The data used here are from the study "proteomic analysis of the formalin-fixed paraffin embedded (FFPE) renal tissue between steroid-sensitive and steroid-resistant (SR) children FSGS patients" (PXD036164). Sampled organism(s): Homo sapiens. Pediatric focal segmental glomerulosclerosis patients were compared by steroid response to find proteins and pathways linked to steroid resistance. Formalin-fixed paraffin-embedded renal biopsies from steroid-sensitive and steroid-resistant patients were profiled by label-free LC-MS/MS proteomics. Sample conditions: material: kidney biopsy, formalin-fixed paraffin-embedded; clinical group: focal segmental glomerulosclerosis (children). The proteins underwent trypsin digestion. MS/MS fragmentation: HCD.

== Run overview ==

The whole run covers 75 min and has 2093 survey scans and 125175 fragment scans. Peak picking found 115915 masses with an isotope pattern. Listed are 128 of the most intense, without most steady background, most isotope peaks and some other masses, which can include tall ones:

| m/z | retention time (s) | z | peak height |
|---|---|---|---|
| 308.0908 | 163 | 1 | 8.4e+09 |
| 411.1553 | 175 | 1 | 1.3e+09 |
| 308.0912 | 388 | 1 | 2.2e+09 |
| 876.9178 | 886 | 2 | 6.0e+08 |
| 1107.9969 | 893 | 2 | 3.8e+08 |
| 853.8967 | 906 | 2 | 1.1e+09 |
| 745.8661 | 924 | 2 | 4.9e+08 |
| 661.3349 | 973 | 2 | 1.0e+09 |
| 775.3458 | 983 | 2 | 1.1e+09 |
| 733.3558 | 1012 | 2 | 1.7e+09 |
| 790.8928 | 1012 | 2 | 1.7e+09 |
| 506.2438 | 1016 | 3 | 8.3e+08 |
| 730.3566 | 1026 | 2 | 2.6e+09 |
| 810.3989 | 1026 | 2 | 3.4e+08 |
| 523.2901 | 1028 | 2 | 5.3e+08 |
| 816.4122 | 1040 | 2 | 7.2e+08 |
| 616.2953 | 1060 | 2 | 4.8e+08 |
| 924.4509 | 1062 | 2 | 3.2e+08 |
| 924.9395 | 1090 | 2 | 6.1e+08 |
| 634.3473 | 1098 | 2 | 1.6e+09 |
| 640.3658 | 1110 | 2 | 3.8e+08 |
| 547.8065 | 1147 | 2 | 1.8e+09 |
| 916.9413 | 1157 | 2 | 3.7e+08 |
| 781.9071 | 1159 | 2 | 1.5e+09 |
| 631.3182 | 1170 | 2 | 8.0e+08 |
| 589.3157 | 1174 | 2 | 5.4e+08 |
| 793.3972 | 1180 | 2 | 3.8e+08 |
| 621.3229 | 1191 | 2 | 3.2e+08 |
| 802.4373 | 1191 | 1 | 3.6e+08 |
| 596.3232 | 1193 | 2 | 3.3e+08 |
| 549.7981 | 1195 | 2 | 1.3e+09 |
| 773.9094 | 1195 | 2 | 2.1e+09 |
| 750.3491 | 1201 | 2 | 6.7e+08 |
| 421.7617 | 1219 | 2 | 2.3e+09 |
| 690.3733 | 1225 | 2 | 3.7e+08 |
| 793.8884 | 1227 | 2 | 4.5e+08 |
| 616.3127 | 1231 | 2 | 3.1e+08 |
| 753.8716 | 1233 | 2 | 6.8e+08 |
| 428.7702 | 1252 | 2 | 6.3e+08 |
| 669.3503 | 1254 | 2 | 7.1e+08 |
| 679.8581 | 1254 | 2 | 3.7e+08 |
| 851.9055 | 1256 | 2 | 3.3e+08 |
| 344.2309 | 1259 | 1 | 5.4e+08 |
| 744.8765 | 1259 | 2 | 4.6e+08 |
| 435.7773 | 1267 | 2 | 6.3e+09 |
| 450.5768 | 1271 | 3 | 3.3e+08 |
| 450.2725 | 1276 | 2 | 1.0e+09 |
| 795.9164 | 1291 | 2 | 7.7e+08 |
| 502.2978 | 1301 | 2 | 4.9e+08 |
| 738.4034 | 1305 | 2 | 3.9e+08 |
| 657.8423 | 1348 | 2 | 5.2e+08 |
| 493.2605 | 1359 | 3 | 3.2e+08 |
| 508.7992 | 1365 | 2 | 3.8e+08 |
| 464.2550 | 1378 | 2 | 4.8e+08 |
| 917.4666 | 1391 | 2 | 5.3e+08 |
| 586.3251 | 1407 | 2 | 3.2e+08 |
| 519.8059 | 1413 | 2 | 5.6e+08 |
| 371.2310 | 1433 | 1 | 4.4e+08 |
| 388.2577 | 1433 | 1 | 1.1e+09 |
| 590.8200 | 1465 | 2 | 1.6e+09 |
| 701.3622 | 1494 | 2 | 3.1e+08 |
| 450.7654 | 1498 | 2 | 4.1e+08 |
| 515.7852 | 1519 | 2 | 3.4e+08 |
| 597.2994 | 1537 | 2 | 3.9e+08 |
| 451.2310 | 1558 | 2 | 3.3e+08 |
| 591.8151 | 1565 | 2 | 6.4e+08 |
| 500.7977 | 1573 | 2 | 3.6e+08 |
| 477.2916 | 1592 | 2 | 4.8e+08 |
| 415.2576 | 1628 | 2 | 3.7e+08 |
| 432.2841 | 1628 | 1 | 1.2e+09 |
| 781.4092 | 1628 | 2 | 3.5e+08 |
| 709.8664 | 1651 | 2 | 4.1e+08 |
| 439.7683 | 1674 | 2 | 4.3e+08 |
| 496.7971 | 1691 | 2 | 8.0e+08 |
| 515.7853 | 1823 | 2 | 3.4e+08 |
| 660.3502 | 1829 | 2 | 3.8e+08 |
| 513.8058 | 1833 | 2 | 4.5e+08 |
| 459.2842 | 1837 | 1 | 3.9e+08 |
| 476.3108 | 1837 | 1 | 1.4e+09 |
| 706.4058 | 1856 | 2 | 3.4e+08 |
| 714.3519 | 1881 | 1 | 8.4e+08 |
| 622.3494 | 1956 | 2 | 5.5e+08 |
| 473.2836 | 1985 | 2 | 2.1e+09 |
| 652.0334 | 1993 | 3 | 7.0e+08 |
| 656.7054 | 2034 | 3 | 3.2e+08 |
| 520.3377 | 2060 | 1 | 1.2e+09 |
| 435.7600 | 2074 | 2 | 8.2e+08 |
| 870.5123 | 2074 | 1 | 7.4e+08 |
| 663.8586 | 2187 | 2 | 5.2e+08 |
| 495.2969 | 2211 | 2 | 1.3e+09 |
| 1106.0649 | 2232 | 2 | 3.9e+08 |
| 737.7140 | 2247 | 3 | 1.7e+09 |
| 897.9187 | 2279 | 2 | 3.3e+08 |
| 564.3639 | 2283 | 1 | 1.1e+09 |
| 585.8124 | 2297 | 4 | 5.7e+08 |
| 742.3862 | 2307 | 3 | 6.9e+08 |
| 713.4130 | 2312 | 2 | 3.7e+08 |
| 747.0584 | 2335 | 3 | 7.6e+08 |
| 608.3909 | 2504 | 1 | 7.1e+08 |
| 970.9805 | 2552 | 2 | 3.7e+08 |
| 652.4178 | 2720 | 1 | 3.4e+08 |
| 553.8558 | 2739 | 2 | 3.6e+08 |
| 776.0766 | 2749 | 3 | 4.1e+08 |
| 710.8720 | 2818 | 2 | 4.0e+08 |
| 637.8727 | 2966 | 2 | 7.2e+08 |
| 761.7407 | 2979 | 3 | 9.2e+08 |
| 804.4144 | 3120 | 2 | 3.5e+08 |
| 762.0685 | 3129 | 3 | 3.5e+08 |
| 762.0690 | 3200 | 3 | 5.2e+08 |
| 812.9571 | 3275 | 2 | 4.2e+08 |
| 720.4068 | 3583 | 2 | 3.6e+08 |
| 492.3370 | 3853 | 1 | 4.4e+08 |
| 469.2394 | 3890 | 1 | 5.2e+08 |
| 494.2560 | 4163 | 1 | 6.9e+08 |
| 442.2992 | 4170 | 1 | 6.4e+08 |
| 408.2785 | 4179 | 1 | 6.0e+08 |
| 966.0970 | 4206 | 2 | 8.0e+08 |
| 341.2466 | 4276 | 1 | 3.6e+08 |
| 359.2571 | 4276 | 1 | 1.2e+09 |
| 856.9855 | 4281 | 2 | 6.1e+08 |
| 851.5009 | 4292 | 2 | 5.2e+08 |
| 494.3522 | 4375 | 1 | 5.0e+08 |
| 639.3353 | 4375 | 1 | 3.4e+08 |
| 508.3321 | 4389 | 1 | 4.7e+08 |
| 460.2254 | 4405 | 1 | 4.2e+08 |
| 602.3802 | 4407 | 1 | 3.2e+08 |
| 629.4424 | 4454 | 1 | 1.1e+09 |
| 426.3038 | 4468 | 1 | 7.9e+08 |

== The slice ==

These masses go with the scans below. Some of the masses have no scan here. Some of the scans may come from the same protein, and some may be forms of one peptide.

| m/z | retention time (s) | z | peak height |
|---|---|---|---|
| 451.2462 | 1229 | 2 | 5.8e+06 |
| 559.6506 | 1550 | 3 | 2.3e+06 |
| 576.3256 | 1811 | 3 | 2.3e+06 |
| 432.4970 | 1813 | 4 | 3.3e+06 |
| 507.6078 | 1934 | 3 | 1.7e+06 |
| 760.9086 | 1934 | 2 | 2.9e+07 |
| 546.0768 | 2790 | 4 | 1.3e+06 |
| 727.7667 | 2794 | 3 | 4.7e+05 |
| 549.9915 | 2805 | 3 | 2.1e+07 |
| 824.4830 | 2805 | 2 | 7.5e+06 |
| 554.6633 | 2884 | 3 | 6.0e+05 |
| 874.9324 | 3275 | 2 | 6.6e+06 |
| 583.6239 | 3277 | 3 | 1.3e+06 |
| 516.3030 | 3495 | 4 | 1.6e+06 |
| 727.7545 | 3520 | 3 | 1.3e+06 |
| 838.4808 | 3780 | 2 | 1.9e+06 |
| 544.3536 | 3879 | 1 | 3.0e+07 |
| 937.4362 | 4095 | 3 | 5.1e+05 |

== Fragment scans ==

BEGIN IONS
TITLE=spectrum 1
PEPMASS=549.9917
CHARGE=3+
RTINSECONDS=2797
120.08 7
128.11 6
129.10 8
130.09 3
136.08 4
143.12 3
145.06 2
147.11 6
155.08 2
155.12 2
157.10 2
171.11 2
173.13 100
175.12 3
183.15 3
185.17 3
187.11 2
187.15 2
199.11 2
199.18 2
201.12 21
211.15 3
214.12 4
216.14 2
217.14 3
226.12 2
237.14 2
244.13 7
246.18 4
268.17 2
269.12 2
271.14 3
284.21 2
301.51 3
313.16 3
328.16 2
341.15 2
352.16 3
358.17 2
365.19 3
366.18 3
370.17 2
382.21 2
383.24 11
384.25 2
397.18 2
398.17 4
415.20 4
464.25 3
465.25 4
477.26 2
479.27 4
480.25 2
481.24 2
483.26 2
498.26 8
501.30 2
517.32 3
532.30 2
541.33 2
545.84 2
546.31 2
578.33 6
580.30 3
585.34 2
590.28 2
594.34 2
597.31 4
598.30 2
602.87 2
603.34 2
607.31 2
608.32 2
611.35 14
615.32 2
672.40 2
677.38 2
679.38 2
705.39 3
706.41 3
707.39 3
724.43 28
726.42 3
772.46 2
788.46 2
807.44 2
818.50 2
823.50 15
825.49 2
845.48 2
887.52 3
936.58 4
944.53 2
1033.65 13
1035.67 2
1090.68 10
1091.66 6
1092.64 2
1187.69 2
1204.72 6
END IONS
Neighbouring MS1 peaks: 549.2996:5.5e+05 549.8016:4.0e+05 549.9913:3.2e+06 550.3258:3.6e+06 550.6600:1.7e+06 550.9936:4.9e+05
Peak assignments:
147.11,y1
246.18,y2
383.24,y3
498.26,y4
611.35,y5
724.43,y6
823.50,y7
936.58,y8
1033.65,y9
517.32,y9^2+
1090.68,y10
545.84,y10^2+
1204.72,y11
602.87,y11^2+
201.12,b2
615.32,b7
129.10,y1-18
130.09,y1-17
480.25,y4-18
481.24,y4-17
594.34,y5-17
1187.69,y11-17
597.31,b7-18
807.44,b9-18
173.13,a2
145.06,SG internal
155.08,GP internal
157.10,GV internal
187.11,VS internal
211.15,PL internal
214.12,VN internal
226.12,VSG-18 internal
237.14,HV internal
244.13,VSG internal
268.17,GPL internal
269.12,NGP internal
271.14,GVN internal
328.16,GVNG internal
352.16,DHV internal
358.17,SGVN internal
366.18,LDH internal
465.25,LDHV internal
Top candidate: TVSGVNGPLVILDHVK
Posterior probability: 0.99

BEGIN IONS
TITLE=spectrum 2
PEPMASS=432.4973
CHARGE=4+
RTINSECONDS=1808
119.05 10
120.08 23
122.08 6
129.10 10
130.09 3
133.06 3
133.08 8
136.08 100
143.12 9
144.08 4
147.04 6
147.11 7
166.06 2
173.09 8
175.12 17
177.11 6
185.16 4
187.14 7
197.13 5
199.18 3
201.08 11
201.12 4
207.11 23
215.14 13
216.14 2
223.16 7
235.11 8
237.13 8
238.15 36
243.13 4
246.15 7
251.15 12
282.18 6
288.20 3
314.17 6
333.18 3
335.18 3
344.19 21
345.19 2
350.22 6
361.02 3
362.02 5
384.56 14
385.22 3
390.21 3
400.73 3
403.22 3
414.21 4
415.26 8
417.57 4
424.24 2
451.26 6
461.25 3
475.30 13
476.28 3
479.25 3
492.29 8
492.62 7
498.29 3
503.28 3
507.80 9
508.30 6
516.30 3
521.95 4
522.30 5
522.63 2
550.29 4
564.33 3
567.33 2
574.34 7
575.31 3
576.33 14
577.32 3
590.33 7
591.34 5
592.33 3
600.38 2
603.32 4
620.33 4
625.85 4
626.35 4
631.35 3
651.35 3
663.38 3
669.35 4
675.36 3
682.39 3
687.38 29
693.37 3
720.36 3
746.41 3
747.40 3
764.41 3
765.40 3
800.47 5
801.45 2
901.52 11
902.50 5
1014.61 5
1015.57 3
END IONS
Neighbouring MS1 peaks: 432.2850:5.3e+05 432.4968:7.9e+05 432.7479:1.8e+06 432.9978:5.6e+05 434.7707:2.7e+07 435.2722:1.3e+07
Peak assignments:
175.12,y1
475.30,y4
238.15,y4^2+
590.33,y5
687.38,y6
344.19,y6^2+
800.47,y7
901.52,y8
451.26,y8^2+
1014.61,y9
507.80,y9^2+
576.33,y10^2+
384.56,y10^3+
498.29,y13^3+
235.11,b2
567.33,y10-18^2+
207.11,a2
197.13,LT-18 internal
215.14,LT internal
223.16,HL-28 internal
237.13,VH internal
251.15,HL internal
314.17,AEI internal
350.22,IVH internal
136.08,immonium Y
Top candidate: YAEIVHLTLPDGTK[Methyl]R
Posterior probability: 0.85
Runners-up: none of these (confidence 0.15)

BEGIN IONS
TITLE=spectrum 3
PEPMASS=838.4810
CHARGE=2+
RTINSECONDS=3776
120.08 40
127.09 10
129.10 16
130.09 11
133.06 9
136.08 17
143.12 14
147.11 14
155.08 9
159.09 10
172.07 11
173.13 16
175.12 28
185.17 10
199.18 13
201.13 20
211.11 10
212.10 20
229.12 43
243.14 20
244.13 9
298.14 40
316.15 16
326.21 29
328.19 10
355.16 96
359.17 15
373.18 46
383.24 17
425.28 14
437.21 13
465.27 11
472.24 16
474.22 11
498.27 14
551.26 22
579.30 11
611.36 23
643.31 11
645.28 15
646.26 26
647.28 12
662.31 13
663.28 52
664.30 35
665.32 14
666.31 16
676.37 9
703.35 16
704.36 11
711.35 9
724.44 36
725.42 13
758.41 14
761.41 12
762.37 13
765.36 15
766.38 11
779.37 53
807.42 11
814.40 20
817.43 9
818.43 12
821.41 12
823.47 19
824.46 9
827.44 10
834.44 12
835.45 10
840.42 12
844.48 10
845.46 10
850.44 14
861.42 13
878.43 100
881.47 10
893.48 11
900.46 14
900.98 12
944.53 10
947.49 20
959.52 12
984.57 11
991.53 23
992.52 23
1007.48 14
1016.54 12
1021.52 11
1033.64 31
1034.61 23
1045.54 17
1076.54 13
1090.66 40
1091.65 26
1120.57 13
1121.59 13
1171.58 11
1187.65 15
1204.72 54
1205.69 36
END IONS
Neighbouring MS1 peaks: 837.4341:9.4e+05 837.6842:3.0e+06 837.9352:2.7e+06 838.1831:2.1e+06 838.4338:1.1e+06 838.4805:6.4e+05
Against scan 1, the neutral mass is about 27.99 Da heavier. Recurring here: that scan's y1, y3, y4, y5, y6, y9, y10 and y11. Moved by the same mass: scan 1's b2 to 229.12, b7 to 643.31.
Peak assignments:
147.11,y1
383.24,y3
498.27,y4
611.36,y5
724.44,y6
1033.64,y9
1090.66,y10
1204.72,y11
229.12,b2
316.15,b3
373.18,b4
472.24,b5
643.31,b7
129.10,y1-18
130.09,y1-17
211.11,b2-18
298.14,b3-18
355.16,b4-18
201.13,a2
Top candidate: [Formyl]-TVSGVNGPLVILDHVK
Posterior probability: 0.90

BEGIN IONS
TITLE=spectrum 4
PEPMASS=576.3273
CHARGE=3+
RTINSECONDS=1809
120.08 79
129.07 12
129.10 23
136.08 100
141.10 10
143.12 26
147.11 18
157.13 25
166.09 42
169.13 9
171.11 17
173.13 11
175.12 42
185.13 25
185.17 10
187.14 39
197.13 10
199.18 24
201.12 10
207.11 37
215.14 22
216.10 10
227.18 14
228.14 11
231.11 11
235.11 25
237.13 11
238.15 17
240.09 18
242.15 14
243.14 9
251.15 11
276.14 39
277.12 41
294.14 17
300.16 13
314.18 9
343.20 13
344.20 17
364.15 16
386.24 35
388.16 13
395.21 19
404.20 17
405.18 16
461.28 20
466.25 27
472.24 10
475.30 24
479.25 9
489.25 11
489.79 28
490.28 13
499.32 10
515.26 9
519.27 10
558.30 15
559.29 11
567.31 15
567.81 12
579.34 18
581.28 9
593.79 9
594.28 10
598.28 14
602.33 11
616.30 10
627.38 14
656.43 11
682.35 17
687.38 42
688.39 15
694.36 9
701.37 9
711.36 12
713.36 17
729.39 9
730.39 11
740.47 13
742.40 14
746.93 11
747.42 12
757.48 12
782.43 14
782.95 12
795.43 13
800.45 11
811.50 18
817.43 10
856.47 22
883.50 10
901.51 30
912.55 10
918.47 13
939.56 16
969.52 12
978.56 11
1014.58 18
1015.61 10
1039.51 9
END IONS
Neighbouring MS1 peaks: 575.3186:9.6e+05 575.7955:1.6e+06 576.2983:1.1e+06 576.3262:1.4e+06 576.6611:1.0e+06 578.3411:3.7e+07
The same neutral mass as scan 2, at another charge and at about the same time. The peaks in common include scan 2's b2, y1, y4, y4^2+, y6, y6^2+, y8 and y9.
Peak assignments:
175.12,y1
475.30,y4
238.15,y4^2+
687.38,y6
344.20,y6^2+
800.45,y7
901.51,y8
1014.58,y9
746.93,y13^2+
782.43,y14^2+
235.11,b2
364.15,b3
713.36,b6
883.50,y8-18
567.81,y10-17^2+
558.30,b5-18
207.11,a2
136.08,immonium Y
Top candidate: YAEIVHLTLPDGTK[Methyl]R
Posterior probability: 0.75
Runners-up: YAEIVHLTLPD[Methyl]GTKR (confidence 0.10); none of these (confidence 0.15)
Too few site-determining ions to place the modification firmly.

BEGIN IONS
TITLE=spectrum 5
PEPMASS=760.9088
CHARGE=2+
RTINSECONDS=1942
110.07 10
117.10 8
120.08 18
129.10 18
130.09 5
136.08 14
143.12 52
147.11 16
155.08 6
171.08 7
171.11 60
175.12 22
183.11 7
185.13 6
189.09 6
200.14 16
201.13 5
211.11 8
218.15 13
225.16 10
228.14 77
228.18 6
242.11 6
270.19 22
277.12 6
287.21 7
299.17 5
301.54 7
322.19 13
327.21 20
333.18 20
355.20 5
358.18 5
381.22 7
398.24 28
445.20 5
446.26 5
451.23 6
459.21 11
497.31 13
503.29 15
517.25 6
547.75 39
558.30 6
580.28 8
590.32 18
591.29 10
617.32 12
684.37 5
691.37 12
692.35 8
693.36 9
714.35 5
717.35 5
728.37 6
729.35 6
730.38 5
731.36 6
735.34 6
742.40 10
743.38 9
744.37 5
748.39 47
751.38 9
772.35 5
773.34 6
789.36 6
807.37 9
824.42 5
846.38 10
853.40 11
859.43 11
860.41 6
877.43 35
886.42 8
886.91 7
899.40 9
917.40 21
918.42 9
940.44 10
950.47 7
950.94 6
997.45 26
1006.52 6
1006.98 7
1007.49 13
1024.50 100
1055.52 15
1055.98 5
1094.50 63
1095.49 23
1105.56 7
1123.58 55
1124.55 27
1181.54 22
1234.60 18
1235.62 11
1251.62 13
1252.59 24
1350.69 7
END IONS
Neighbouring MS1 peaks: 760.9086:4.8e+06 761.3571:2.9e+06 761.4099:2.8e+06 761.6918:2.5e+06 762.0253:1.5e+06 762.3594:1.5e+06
Peak assignments:
147.11,y1
218.15,y2
333.18,y3
446.26,y4
503.29,y5
590.32,y6
691.37,y7
748.39,y8
877.43,y9
1024.50,y10
1123.58,y11
1251.62,y12
1350.69,y13
171.11,b2
270.19,b3
398.24,b4
497.31,b5
129.10,y1-18
130.09,y1-17
200.14,y2-18
201.13,y2-17
730.38,y8-18
731.36,y8-17
859.43,y9-18
860.41,y9-17
1007.49,y10-17
1105.56,y11-18
1234.60,y12-17
617.32,y12-18^2+
381.22,b4-17
143.12,a2
189.09,TS internal
228.14,VQ internal
277.12,FE internal
327.21,VVQ internal
120.08,immonium F
Top candidate: AVVQVFEGTSGIDAK
Posterior probability: 0.99

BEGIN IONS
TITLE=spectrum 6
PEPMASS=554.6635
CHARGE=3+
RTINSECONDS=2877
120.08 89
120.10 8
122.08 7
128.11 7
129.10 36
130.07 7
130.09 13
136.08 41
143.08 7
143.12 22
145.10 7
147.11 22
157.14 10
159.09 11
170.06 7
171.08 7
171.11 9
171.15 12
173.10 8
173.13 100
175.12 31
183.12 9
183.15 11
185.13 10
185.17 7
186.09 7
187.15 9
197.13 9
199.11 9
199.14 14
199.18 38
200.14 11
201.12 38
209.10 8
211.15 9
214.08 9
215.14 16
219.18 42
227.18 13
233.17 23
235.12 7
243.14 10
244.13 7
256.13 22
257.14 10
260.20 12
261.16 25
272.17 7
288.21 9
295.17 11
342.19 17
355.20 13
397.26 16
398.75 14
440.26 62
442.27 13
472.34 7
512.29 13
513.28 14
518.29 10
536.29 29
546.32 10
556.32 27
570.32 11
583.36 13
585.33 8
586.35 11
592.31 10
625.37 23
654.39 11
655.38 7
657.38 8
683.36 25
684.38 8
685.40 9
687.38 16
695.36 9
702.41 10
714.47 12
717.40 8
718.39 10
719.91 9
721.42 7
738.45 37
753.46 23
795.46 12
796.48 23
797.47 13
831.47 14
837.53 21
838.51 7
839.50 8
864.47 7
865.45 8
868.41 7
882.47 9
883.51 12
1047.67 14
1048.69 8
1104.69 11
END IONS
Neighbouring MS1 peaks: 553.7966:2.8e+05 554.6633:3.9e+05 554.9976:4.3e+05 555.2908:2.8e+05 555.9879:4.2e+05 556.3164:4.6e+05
Peak assignments: none
Top candidate: no confident match

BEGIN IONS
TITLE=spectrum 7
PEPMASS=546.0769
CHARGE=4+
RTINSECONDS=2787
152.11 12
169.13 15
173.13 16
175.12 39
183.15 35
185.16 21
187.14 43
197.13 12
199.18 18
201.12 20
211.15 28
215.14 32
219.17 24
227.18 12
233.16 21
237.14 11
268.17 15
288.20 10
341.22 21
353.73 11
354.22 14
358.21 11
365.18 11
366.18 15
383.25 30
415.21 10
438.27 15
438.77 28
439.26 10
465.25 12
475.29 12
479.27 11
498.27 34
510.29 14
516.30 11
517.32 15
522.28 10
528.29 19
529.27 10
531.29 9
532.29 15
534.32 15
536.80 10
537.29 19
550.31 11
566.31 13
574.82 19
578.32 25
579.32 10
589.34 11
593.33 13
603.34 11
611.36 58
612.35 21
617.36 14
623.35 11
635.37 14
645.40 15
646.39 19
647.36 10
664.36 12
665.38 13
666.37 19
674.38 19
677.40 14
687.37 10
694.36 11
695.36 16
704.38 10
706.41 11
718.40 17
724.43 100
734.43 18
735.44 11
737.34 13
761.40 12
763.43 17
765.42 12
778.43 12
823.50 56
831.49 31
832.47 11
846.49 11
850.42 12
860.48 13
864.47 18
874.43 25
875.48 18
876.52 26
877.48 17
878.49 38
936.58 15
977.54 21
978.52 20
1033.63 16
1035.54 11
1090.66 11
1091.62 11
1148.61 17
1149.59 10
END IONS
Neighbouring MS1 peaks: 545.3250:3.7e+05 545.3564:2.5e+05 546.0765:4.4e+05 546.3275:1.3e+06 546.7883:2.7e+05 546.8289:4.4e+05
Relative to scan 1, this peptide measures about 533.33 Da heavier. The peaks in common include that scan's y4, y5, y6, y7, y8, y9, y9^2+ and y10. Shifted by that mass: scan 1's b2 to 734.43 (b6 here).
Peak assignments:
383.25,y3
498.27,y4
611.36,y5
724.43,y6
823.50,y7
936.58,y8
1033.63,y9
517.32,y9^2+
1090.66,y10
516.30,y15^3+
215.14,b2
534.32,b4
635.37,b5
734.43,b6
878.49,b8
1091.62,b10
1148.61,b11
574.82,b11^2+
623.35,b12^2+
593.33,y5-18
197.13,b2-18
617.36,b5-18
860.48,b8-18
537.29,b10-18^2+
566.31,b11-17^2+
187.14,a2
268.17,GPL internal
465.25,LDHV internal
Top candidate: LTYK[Dimethyl]TVSGVNGPLVILDHVK
Posterior probability: 0.85
Runners-up: none of these (confidence 0.15)

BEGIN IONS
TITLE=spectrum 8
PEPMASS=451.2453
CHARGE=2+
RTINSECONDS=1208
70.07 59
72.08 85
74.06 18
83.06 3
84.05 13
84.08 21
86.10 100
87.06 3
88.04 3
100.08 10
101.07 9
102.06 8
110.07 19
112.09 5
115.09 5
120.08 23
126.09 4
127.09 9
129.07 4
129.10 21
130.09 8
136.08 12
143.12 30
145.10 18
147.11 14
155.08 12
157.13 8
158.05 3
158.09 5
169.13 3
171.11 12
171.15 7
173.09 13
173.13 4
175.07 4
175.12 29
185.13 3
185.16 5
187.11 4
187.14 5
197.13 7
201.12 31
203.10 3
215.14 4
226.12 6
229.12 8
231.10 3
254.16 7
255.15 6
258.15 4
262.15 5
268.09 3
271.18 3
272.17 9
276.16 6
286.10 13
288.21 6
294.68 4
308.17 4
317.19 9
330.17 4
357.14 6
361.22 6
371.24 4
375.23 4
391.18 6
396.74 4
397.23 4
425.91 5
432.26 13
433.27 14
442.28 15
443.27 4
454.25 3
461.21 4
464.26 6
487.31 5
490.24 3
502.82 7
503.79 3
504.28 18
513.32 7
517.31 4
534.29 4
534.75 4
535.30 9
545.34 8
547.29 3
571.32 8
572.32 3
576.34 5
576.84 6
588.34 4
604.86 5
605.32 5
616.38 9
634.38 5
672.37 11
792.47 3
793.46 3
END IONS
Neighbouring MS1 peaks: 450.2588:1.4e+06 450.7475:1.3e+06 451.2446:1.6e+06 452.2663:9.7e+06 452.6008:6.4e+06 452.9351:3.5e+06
Peak assignments:
175.12,y1
262.15,y2
361.22,y3
432.26,y4
545.34,y5
616.38,y6
158.05,b1
286.10,b2
357.14,b3
158.09,y1-17
268.09,b2-18
258.15,AVS internal
72.08,immonium V
84.05,immonium E-18
86.10,immonium L/I
101.07,immonium Q
102.06,immonium E
112.09,immonium R-17
Top candidate: [Formyl]-EQALAVSR
Posterior probability: 0.75
Runners-up: none of these (confidence 0.25)

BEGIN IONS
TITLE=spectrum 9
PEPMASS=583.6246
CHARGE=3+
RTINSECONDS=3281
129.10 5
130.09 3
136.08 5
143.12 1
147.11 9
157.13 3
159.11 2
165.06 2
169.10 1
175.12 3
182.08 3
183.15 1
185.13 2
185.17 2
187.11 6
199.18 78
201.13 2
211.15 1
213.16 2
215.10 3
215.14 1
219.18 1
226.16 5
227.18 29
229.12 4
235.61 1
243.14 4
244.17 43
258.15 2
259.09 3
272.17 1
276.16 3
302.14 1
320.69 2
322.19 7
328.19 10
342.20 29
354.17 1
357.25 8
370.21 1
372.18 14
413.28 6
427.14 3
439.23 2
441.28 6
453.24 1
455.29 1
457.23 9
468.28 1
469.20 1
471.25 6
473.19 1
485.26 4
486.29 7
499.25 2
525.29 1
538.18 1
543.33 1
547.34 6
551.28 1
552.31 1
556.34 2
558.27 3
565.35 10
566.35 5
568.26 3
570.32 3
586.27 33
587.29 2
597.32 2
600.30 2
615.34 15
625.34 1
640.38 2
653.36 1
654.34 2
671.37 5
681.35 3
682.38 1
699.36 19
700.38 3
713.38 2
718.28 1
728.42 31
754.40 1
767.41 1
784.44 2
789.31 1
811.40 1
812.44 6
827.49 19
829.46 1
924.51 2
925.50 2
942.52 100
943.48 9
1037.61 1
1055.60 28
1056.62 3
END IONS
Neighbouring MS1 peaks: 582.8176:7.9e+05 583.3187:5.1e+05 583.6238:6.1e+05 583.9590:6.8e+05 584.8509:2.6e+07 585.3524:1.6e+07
Peak assignments:
147.11,y1
276.16,y2
718.28,y5
789.31,y6
185.13,b2
700.38,b7
129.10,y1-18
130.09,y1-17
258.15,y2-18
538.18,y4-17
682.38,b7-18
829.46,b8-18
942.52,b9-18
157.13,a2
136.08,immonium Y
Top candidate: LALTTAEFLAYQC[Trioxidation]EK
Posterior probability: 0.90

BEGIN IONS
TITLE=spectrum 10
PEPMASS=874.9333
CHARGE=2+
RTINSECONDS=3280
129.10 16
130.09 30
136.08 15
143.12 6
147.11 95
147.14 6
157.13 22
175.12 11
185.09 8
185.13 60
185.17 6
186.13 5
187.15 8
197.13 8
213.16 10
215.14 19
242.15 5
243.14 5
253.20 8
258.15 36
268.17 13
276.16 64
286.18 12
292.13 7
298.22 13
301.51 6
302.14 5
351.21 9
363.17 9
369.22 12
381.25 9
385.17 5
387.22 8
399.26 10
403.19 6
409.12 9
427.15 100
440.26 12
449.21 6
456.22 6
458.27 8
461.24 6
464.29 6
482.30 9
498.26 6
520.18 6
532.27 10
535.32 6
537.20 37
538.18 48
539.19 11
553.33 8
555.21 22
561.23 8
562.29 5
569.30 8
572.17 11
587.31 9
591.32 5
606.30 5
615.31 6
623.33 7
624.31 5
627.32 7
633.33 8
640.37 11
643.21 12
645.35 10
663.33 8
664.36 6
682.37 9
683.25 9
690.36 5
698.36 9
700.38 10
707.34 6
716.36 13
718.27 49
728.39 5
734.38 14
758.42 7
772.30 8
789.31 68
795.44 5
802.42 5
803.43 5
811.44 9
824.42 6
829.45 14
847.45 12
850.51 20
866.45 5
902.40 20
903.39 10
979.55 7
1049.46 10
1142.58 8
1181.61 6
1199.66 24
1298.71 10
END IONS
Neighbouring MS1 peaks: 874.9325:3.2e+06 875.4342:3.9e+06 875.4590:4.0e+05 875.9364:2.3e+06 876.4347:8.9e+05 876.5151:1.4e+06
Same neutral mass as scan 9, at another charge and at about the same time. Shared peaks include that scan's b2, b7, y1, y2, y5 and y6.
Peak assignments:
147.11,y1
276.16,y2
427.15,y3
555.21,y4
718.27,y5
789.31,y6
902.40,y7
1049.46,y8
185.13,b2
399.26,b4
700.38,b7
847.45,b8
129.10,y1-18
130.09,y1-17
258.15,y2-18
537.20,y4-18
538.18,y4-17
381.25,b4-18
482.30,b5-18
553.33,b6-18
682.37,b7-18
829.45,b8-18
157.13,a2
187.15,LT-28 internal
197.13,LT-18 internal
215.14,LT internal
268.17,ALT-18 internal
286.18,ALT internal
292.13,YQ internal
302.14,TAE internal
387.22,ALTT internal
449.21,TAEF internal
461.24,AEFL internal
136.08,immonium Y
Top candidate: LALTTAEFLAYQC[Trioxidation]EK
Posterior probability: 0.85
Runners-up: none of these (confidence 0.15)

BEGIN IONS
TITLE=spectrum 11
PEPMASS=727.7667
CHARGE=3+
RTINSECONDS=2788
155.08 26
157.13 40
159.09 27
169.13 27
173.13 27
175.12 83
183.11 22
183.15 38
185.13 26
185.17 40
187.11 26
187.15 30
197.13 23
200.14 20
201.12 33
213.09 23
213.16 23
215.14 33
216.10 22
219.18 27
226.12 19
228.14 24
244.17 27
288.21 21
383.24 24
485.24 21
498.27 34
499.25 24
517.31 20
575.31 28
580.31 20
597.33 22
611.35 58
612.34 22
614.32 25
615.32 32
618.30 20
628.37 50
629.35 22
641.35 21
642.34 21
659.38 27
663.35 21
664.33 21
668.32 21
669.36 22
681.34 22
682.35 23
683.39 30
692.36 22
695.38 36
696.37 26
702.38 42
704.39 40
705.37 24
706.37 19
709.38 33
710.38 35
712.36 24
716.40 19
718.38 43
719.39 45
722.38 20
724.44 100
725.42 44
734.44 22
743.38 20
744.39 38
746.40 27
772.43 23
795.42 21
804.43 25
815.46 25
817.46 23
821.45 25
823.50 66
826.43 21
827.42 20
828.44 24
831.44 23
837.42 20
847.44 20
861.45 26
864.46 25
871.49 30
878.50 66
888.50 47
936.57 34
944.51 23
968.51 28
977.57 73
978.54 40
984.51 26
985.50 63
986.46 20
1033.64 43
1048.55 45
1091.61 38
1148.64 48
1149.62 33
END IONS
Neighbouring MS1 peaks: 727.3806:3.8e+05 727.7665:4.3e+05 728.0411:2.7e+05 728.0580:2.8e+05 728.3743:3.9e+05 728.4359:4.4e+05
Same neutral mass as scan 7, at another charge and at about the same time. Shared peaks include that scan's b10, b11, y3, y4, y5, y6, y7 and y9.
Peak assignments:
383.24,y3
498.27,y4
611.35,y5
724.44,y6
823.50,y7
1033.64,y9
215.14,b2
734.44,b6
878.50,b8
977.57,b9
1091.61,b10
1148.64,b11
815.46,y16-18^2+
197.13,b2-18
187.15,a2
Top candidate: LTYK[Dimethyl]TVSGVNGPLVILDHVK
Posterior probability: 0.85
Runners-up: none of these (confidence 0.15)

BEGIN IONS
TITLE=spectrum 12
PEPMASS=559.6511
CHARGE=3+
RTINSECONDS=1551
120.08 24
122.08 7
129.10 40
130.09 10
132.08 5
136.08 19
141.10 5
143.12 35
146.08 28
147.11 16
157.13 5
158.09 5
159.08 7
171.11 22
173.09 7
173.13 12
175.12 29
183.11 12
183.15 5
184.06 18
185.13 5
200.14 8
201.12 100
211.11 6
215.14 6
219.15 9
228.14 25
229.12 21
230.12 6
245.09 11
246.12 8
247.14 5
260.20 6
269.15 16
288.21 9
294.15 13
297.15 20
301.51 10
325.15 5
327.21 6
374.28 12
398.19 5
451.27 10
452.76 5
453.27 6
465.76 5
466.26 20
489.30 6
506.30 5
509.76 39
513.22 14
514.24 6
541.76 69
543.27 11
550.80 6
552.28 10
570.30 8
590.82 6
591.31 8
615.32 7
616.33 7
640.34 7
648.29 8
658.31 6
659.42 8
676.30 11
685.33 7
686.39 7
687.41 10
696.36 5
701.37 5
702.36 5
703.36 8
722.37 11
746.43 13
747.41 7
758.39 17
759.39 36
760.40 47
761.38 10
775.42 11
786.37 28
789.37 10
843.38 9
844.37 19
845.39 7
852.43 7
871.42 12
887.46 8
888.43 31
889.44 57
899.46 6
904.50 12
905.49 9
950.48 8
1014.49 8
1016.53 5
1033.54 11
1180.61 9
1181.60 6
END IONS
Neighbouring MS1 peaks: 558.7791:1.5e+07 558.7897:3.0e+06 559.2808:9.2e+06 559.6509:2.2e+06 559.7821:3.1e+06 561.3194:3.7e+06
Peak assignments:
147.11,y1
374.28,y3
489.30,y4
659.42,y6
746.43,y7
904.50,y9
452.76,y9^2+
1033.54,y10
1180.61,y11
590.82,y11^2+
640.34,y12^2+
171.11,b2
129.10,y1-18
130.09,y1-17
1016.53,y10-17
143.12,a2
120.08,immonium F
Top candidate: AVVQVFEGTSGIDAK[Dimethyl]K
Posterior probability: 0.40
Runners-up: none of these (confidence 0.60)

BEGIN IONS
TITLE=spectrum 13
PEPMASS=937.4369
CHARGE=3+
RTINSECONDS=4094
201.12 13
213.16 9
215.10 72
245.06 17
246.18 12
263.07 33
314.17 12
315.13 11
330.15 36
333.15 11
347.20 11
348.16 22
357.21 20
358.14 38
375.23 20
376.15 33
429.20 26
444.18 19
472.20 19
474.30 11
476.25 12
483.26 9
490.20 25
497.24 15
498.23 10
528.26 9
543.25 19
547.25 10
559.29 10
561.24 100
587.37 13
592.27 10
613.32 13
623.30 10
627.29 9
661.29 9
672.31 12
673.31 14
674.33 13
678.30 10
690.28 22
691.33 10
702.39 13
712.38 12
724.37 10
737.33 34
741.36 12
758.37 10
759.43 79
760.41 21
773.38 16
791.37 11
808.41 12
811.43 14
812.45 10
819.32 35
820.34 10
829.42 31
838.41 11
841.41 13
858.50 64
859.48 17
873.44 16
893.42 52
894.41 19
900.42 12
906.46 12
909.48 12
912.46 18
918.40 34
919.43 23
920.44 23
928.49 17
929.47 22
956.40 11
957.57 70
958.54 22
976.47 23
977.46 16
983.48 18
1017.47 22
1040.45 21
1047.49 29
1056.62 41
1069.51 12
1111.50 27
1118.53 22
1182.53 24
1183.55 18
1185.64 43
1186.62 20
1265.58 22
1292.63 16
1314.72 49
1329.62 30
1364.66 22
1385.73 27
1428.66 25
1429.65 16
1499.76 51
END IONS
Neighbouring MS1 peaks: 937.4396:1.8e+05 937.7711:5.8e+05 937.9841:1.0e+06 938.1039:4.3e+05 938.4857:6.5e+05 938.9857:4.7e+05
Peak assignments:
347.20,y3
476.25,y4
737.33,y6
893.42,y8
1040.45,y9
1111.50,y10
1182.53,y11
1329.62,y12
1428.66,y13
215.10,b2
314.17,b3
429.20,b4
592.27,b5
829.42,y8-64
1047.49,y10-64
547.25,y10-18^2+
661.29,b6-18
Top candidate: DVVDYSEENFAIVFAAM[Oxidation]GVNM[Oxidation]ETAR
Posterior probability: 0.99

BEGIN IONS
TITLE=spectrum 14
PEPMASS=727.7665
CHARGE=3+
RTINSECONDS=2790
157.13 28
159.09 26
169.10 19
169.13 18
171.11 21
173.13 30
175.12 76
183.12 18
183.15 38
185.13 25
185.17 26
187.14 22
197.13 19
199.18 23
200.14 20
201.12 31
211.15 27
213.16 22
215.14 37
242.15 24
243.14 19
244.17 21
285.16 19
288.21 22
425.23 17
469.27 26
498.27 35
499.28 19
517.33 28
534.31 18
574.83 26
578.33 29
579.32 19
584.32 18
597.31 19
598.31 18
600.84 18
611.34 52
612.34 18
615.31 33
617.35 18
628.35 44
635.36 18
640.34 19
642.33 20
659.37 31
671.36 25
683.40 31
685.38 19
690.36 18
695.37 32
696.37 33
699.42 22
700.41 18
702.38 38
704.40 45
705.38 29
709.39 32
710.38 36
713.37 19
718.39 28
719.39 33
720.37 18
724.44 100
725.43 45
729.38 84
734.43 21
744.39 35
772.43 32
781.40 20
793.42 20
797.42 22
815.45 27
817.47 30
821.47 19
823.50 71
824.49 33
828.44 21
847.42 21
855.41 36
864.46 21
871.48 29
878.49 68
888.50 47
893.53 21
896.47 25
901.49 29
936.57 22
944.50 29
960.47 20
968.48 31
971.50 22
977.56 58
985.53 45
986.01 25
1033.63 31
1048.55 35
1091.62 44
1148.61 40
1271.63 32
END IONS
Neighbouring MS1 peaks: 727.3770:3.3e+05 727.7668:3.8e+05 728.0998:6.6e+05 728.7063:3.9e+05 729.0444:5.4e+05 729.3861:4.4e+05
Same precursor as scan 11 and at about the same time. Shared peaks include that scan's b9, b10, b11, y4, y5, y6, y7 and y9.
Peak assignments:
498.27,y4
611.34,y5
724.44,y6
823.50,y7
936.57,y8
1033.63,y9
517.33,y9^2+
215.14,b2
821.47,b7
878.49,b8
977.56,b9
1091.62,b10
1148.61,b11
574.83,b11^2+
893.53,y17-18^2+
197.13,b2-18
671.36,b13-17^2+
187.14,a2
Top candidate: LTYK[Dimethyl]TVSGVNGPLVILDHVK
Posterior probability: 0.80
Runners-up: none of these (confidence 0.20)

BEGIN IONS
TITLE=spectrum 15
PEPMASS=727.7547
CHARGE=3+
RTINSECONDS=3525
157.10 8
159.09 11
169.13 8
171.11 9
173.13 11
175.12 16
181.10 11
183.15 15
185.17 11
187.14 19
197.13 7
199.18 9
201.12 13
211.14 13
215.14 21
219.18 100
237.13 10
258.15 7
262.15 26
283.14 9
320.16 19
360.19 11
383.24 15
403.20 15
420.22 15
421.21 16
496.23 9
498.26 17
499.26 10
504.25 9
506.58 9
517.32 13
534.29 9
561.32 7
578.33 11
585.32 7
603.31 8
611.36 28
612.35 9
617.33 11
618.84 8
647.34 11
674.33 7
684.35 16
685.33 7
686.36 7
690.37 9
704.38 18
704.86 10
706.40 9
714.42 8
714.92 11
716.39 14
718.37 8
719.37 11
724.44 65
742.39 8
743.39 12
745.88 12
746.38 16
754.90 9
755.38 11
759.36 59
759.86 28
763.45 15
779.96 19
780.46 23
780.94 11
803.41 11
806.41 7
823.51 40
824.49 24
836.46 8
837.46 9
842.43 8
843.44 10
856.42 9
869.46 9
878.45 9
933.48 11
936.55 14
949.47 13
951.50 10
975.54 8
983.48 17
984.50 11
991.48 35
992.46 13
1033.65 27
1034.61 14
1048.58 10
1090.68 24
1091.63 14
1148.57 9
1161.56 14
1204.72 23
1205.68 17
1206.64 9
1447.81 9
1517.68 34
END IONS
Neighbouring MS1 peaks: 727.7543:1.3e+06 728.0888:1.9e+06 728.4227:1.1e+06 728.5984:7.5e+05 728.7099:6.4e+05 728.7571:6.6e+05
Relative to scan 3, this peptide measures about 505.29 Da heavier. Shared peaks include that scan's y3, y4, y5, y6, y9, y10 and y11.
Peak assignments:
383.24,y3
498.26,y4
611.36,y5
724.44,y6
823.51,y7
1033.65,y9
517.32,y9^2+
1090.68,y10
1204.72,y11
1447.81,y14
824.49,y16^2+
215.14,b2
534.29,b4
878.45,b8
975.54,y18-17^2+
197.13,b2-18
360.19,b3-18
617.33,b5-18
716.39,b6-18
187.14,a2
403.20,TYK[Formyl]-18 internal
421.21,TYK[Formyl] internal
Top candidate: LTYK[Formyl]TVSGVNGPLVILDHVK
Posterior probability: 0.90

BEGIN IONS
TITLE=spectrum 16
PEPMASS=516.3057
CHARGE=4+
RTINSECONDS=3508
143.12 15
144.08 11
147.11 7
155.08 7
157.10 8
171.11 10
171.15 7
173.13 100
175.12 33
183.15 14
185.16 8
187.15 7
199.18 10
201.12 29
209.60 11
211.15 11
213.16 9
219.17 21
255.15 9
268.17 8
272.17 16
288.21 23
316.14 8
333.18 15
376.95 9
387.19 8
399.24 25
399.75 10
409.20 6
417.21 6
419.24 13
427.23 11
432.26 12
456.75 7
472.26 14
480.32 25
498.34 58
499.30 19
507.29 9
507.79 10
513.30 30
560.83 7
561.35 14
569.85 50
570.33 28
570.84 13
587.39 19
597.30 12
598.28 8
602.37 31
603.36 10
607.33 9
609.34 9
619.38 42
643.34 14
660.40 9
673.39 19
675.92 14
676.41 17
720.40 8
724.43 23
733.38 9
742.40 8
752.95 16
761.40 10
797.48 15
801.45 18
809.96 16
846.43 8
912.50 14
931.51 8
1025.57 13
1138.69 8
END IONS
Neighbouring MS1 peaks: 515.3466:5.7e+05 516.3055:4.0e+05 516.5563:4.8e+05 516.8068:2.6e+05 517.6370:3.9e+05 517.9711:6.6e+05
Compared with scan 1, the neutral mass is about 414.24 Da heavier. Shared peaks include scan 1's b2. Shifted by that mass, divided by the ion's charge: that scan's y1 to 561.35 (y4 here), y3 to 797.48 (y6 here), y4 to 912.50 (y7 here), y6 to 1138.69 (y9 here), y9^2+ to 724.43 (y12^2+ here).
Peak assignments:
175.12,y1
272.17,y2
419.24,y3
561.35,y4
797.48,y6
399.24,y6^2+
912.50,y7
456.75,y7^2+
513.30,y8^2+
1138.69,y9
569.85,y9^2+
619.38,y10^2+
675.92,y11^2+
724.43,y12^2+
752.95,y13^2+
809.96,y14^2+
201.12,b2
255.15,y2-17
560.83,y9-18^2+
801.45,y14-17^2+
597.30,b7-18
598.28,b7-17
173.13,a2
155.08,GP internal
157.10,GV internal
183.15,PL-28 internal
185.16,LV-28 internal
211.15,PL internal
213.16,LV internal
268.17,GPL internal
Top candidate: TVSGVNGPLVILDHVK[Methyl]FPR
Posterior probability: 0.90

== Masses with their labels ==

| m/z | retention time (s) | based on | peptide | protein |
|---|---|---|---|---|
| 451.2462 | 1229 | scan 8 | [Formyl]-EQALAVSR (uncertain) | ATP6V1B2, if the peptide is right |
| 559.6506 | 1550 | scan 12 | AVVQVFEGTSGIDAK[Dimethyl]K (only a guess) | ATP6V1B2, if the peptide is right |
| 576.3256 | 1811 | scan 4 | YAEIVHLTLPDGTK[Methyl]R (site uncertain) | ATP6V1B2 |
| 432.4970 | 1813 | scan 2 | YAEIVHLTLPDGTK[Methyl]R | ATP6V1B2 |
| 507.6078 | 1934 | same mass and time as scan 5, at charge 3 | AVVQVFEGTSGIDAK | ATP6V1B2 |
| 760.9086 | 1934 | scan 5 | AVVQVFEGTSGIDAK | ATP6V1B2 |
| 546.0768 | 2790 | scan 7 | LTYK[Dimethyl]TVSGVNGPLVILDHVK | ATP6V1B2 |
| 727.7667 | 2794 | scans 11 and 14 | LTYK[Dimethyl]TVSGVNGPLVILDHVK | ATP6V1B2 |
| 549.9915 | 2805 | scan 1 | TVSGVNGPLVILDHVK | ATP6V1B2 |
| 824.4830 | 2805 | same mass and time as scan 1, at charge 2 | TVSGVNGPLVILDHVK | ATP6V1B2 |
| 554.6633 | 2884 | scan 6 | unknown | - |
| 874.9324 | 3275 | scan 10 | LALTTAEFLAYQC[Trioxidation]EK | ATP6V1B2 (or a close relative) |
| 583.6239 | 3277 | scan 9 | LALTTAEFLAYQC[Trioxidation]EK | ATP6V1B2 (or a close relative) |
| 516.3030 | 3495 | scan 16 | TVSGVNGPLVILDHVK[Methyl]FPR | ATP6V1B2 |
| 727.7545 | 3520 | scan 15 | LTYK[Formyl]TVSGVNGPLVILDHVK | ATP6V1B2 |
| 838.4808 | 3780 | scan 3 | [Formyl]-TVSGVNGPLVILDHVK | ATP6V1B2 |
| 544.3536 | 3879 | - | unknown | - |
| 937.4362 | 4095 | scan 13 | DVVDYSEENFAIVFAAM[Oxidation]GVNM[Oxidation]ETAR | ATP6V1B2 |

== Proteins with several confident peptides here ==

- Scans 1, 2, 3, 4, 5, 7, 9, 10, 11, 13, 15 and 16: 7 peptides of V-type proton ATPase subunit B, brain isoform (ATP6V1B2, P21281). These scans cover residues 45-82, 94-108, 218-242 and 277-291 of its 511 residues. 1 of the peptides could also come from a close relative. Scans 8, 12 and 14 may belong here too.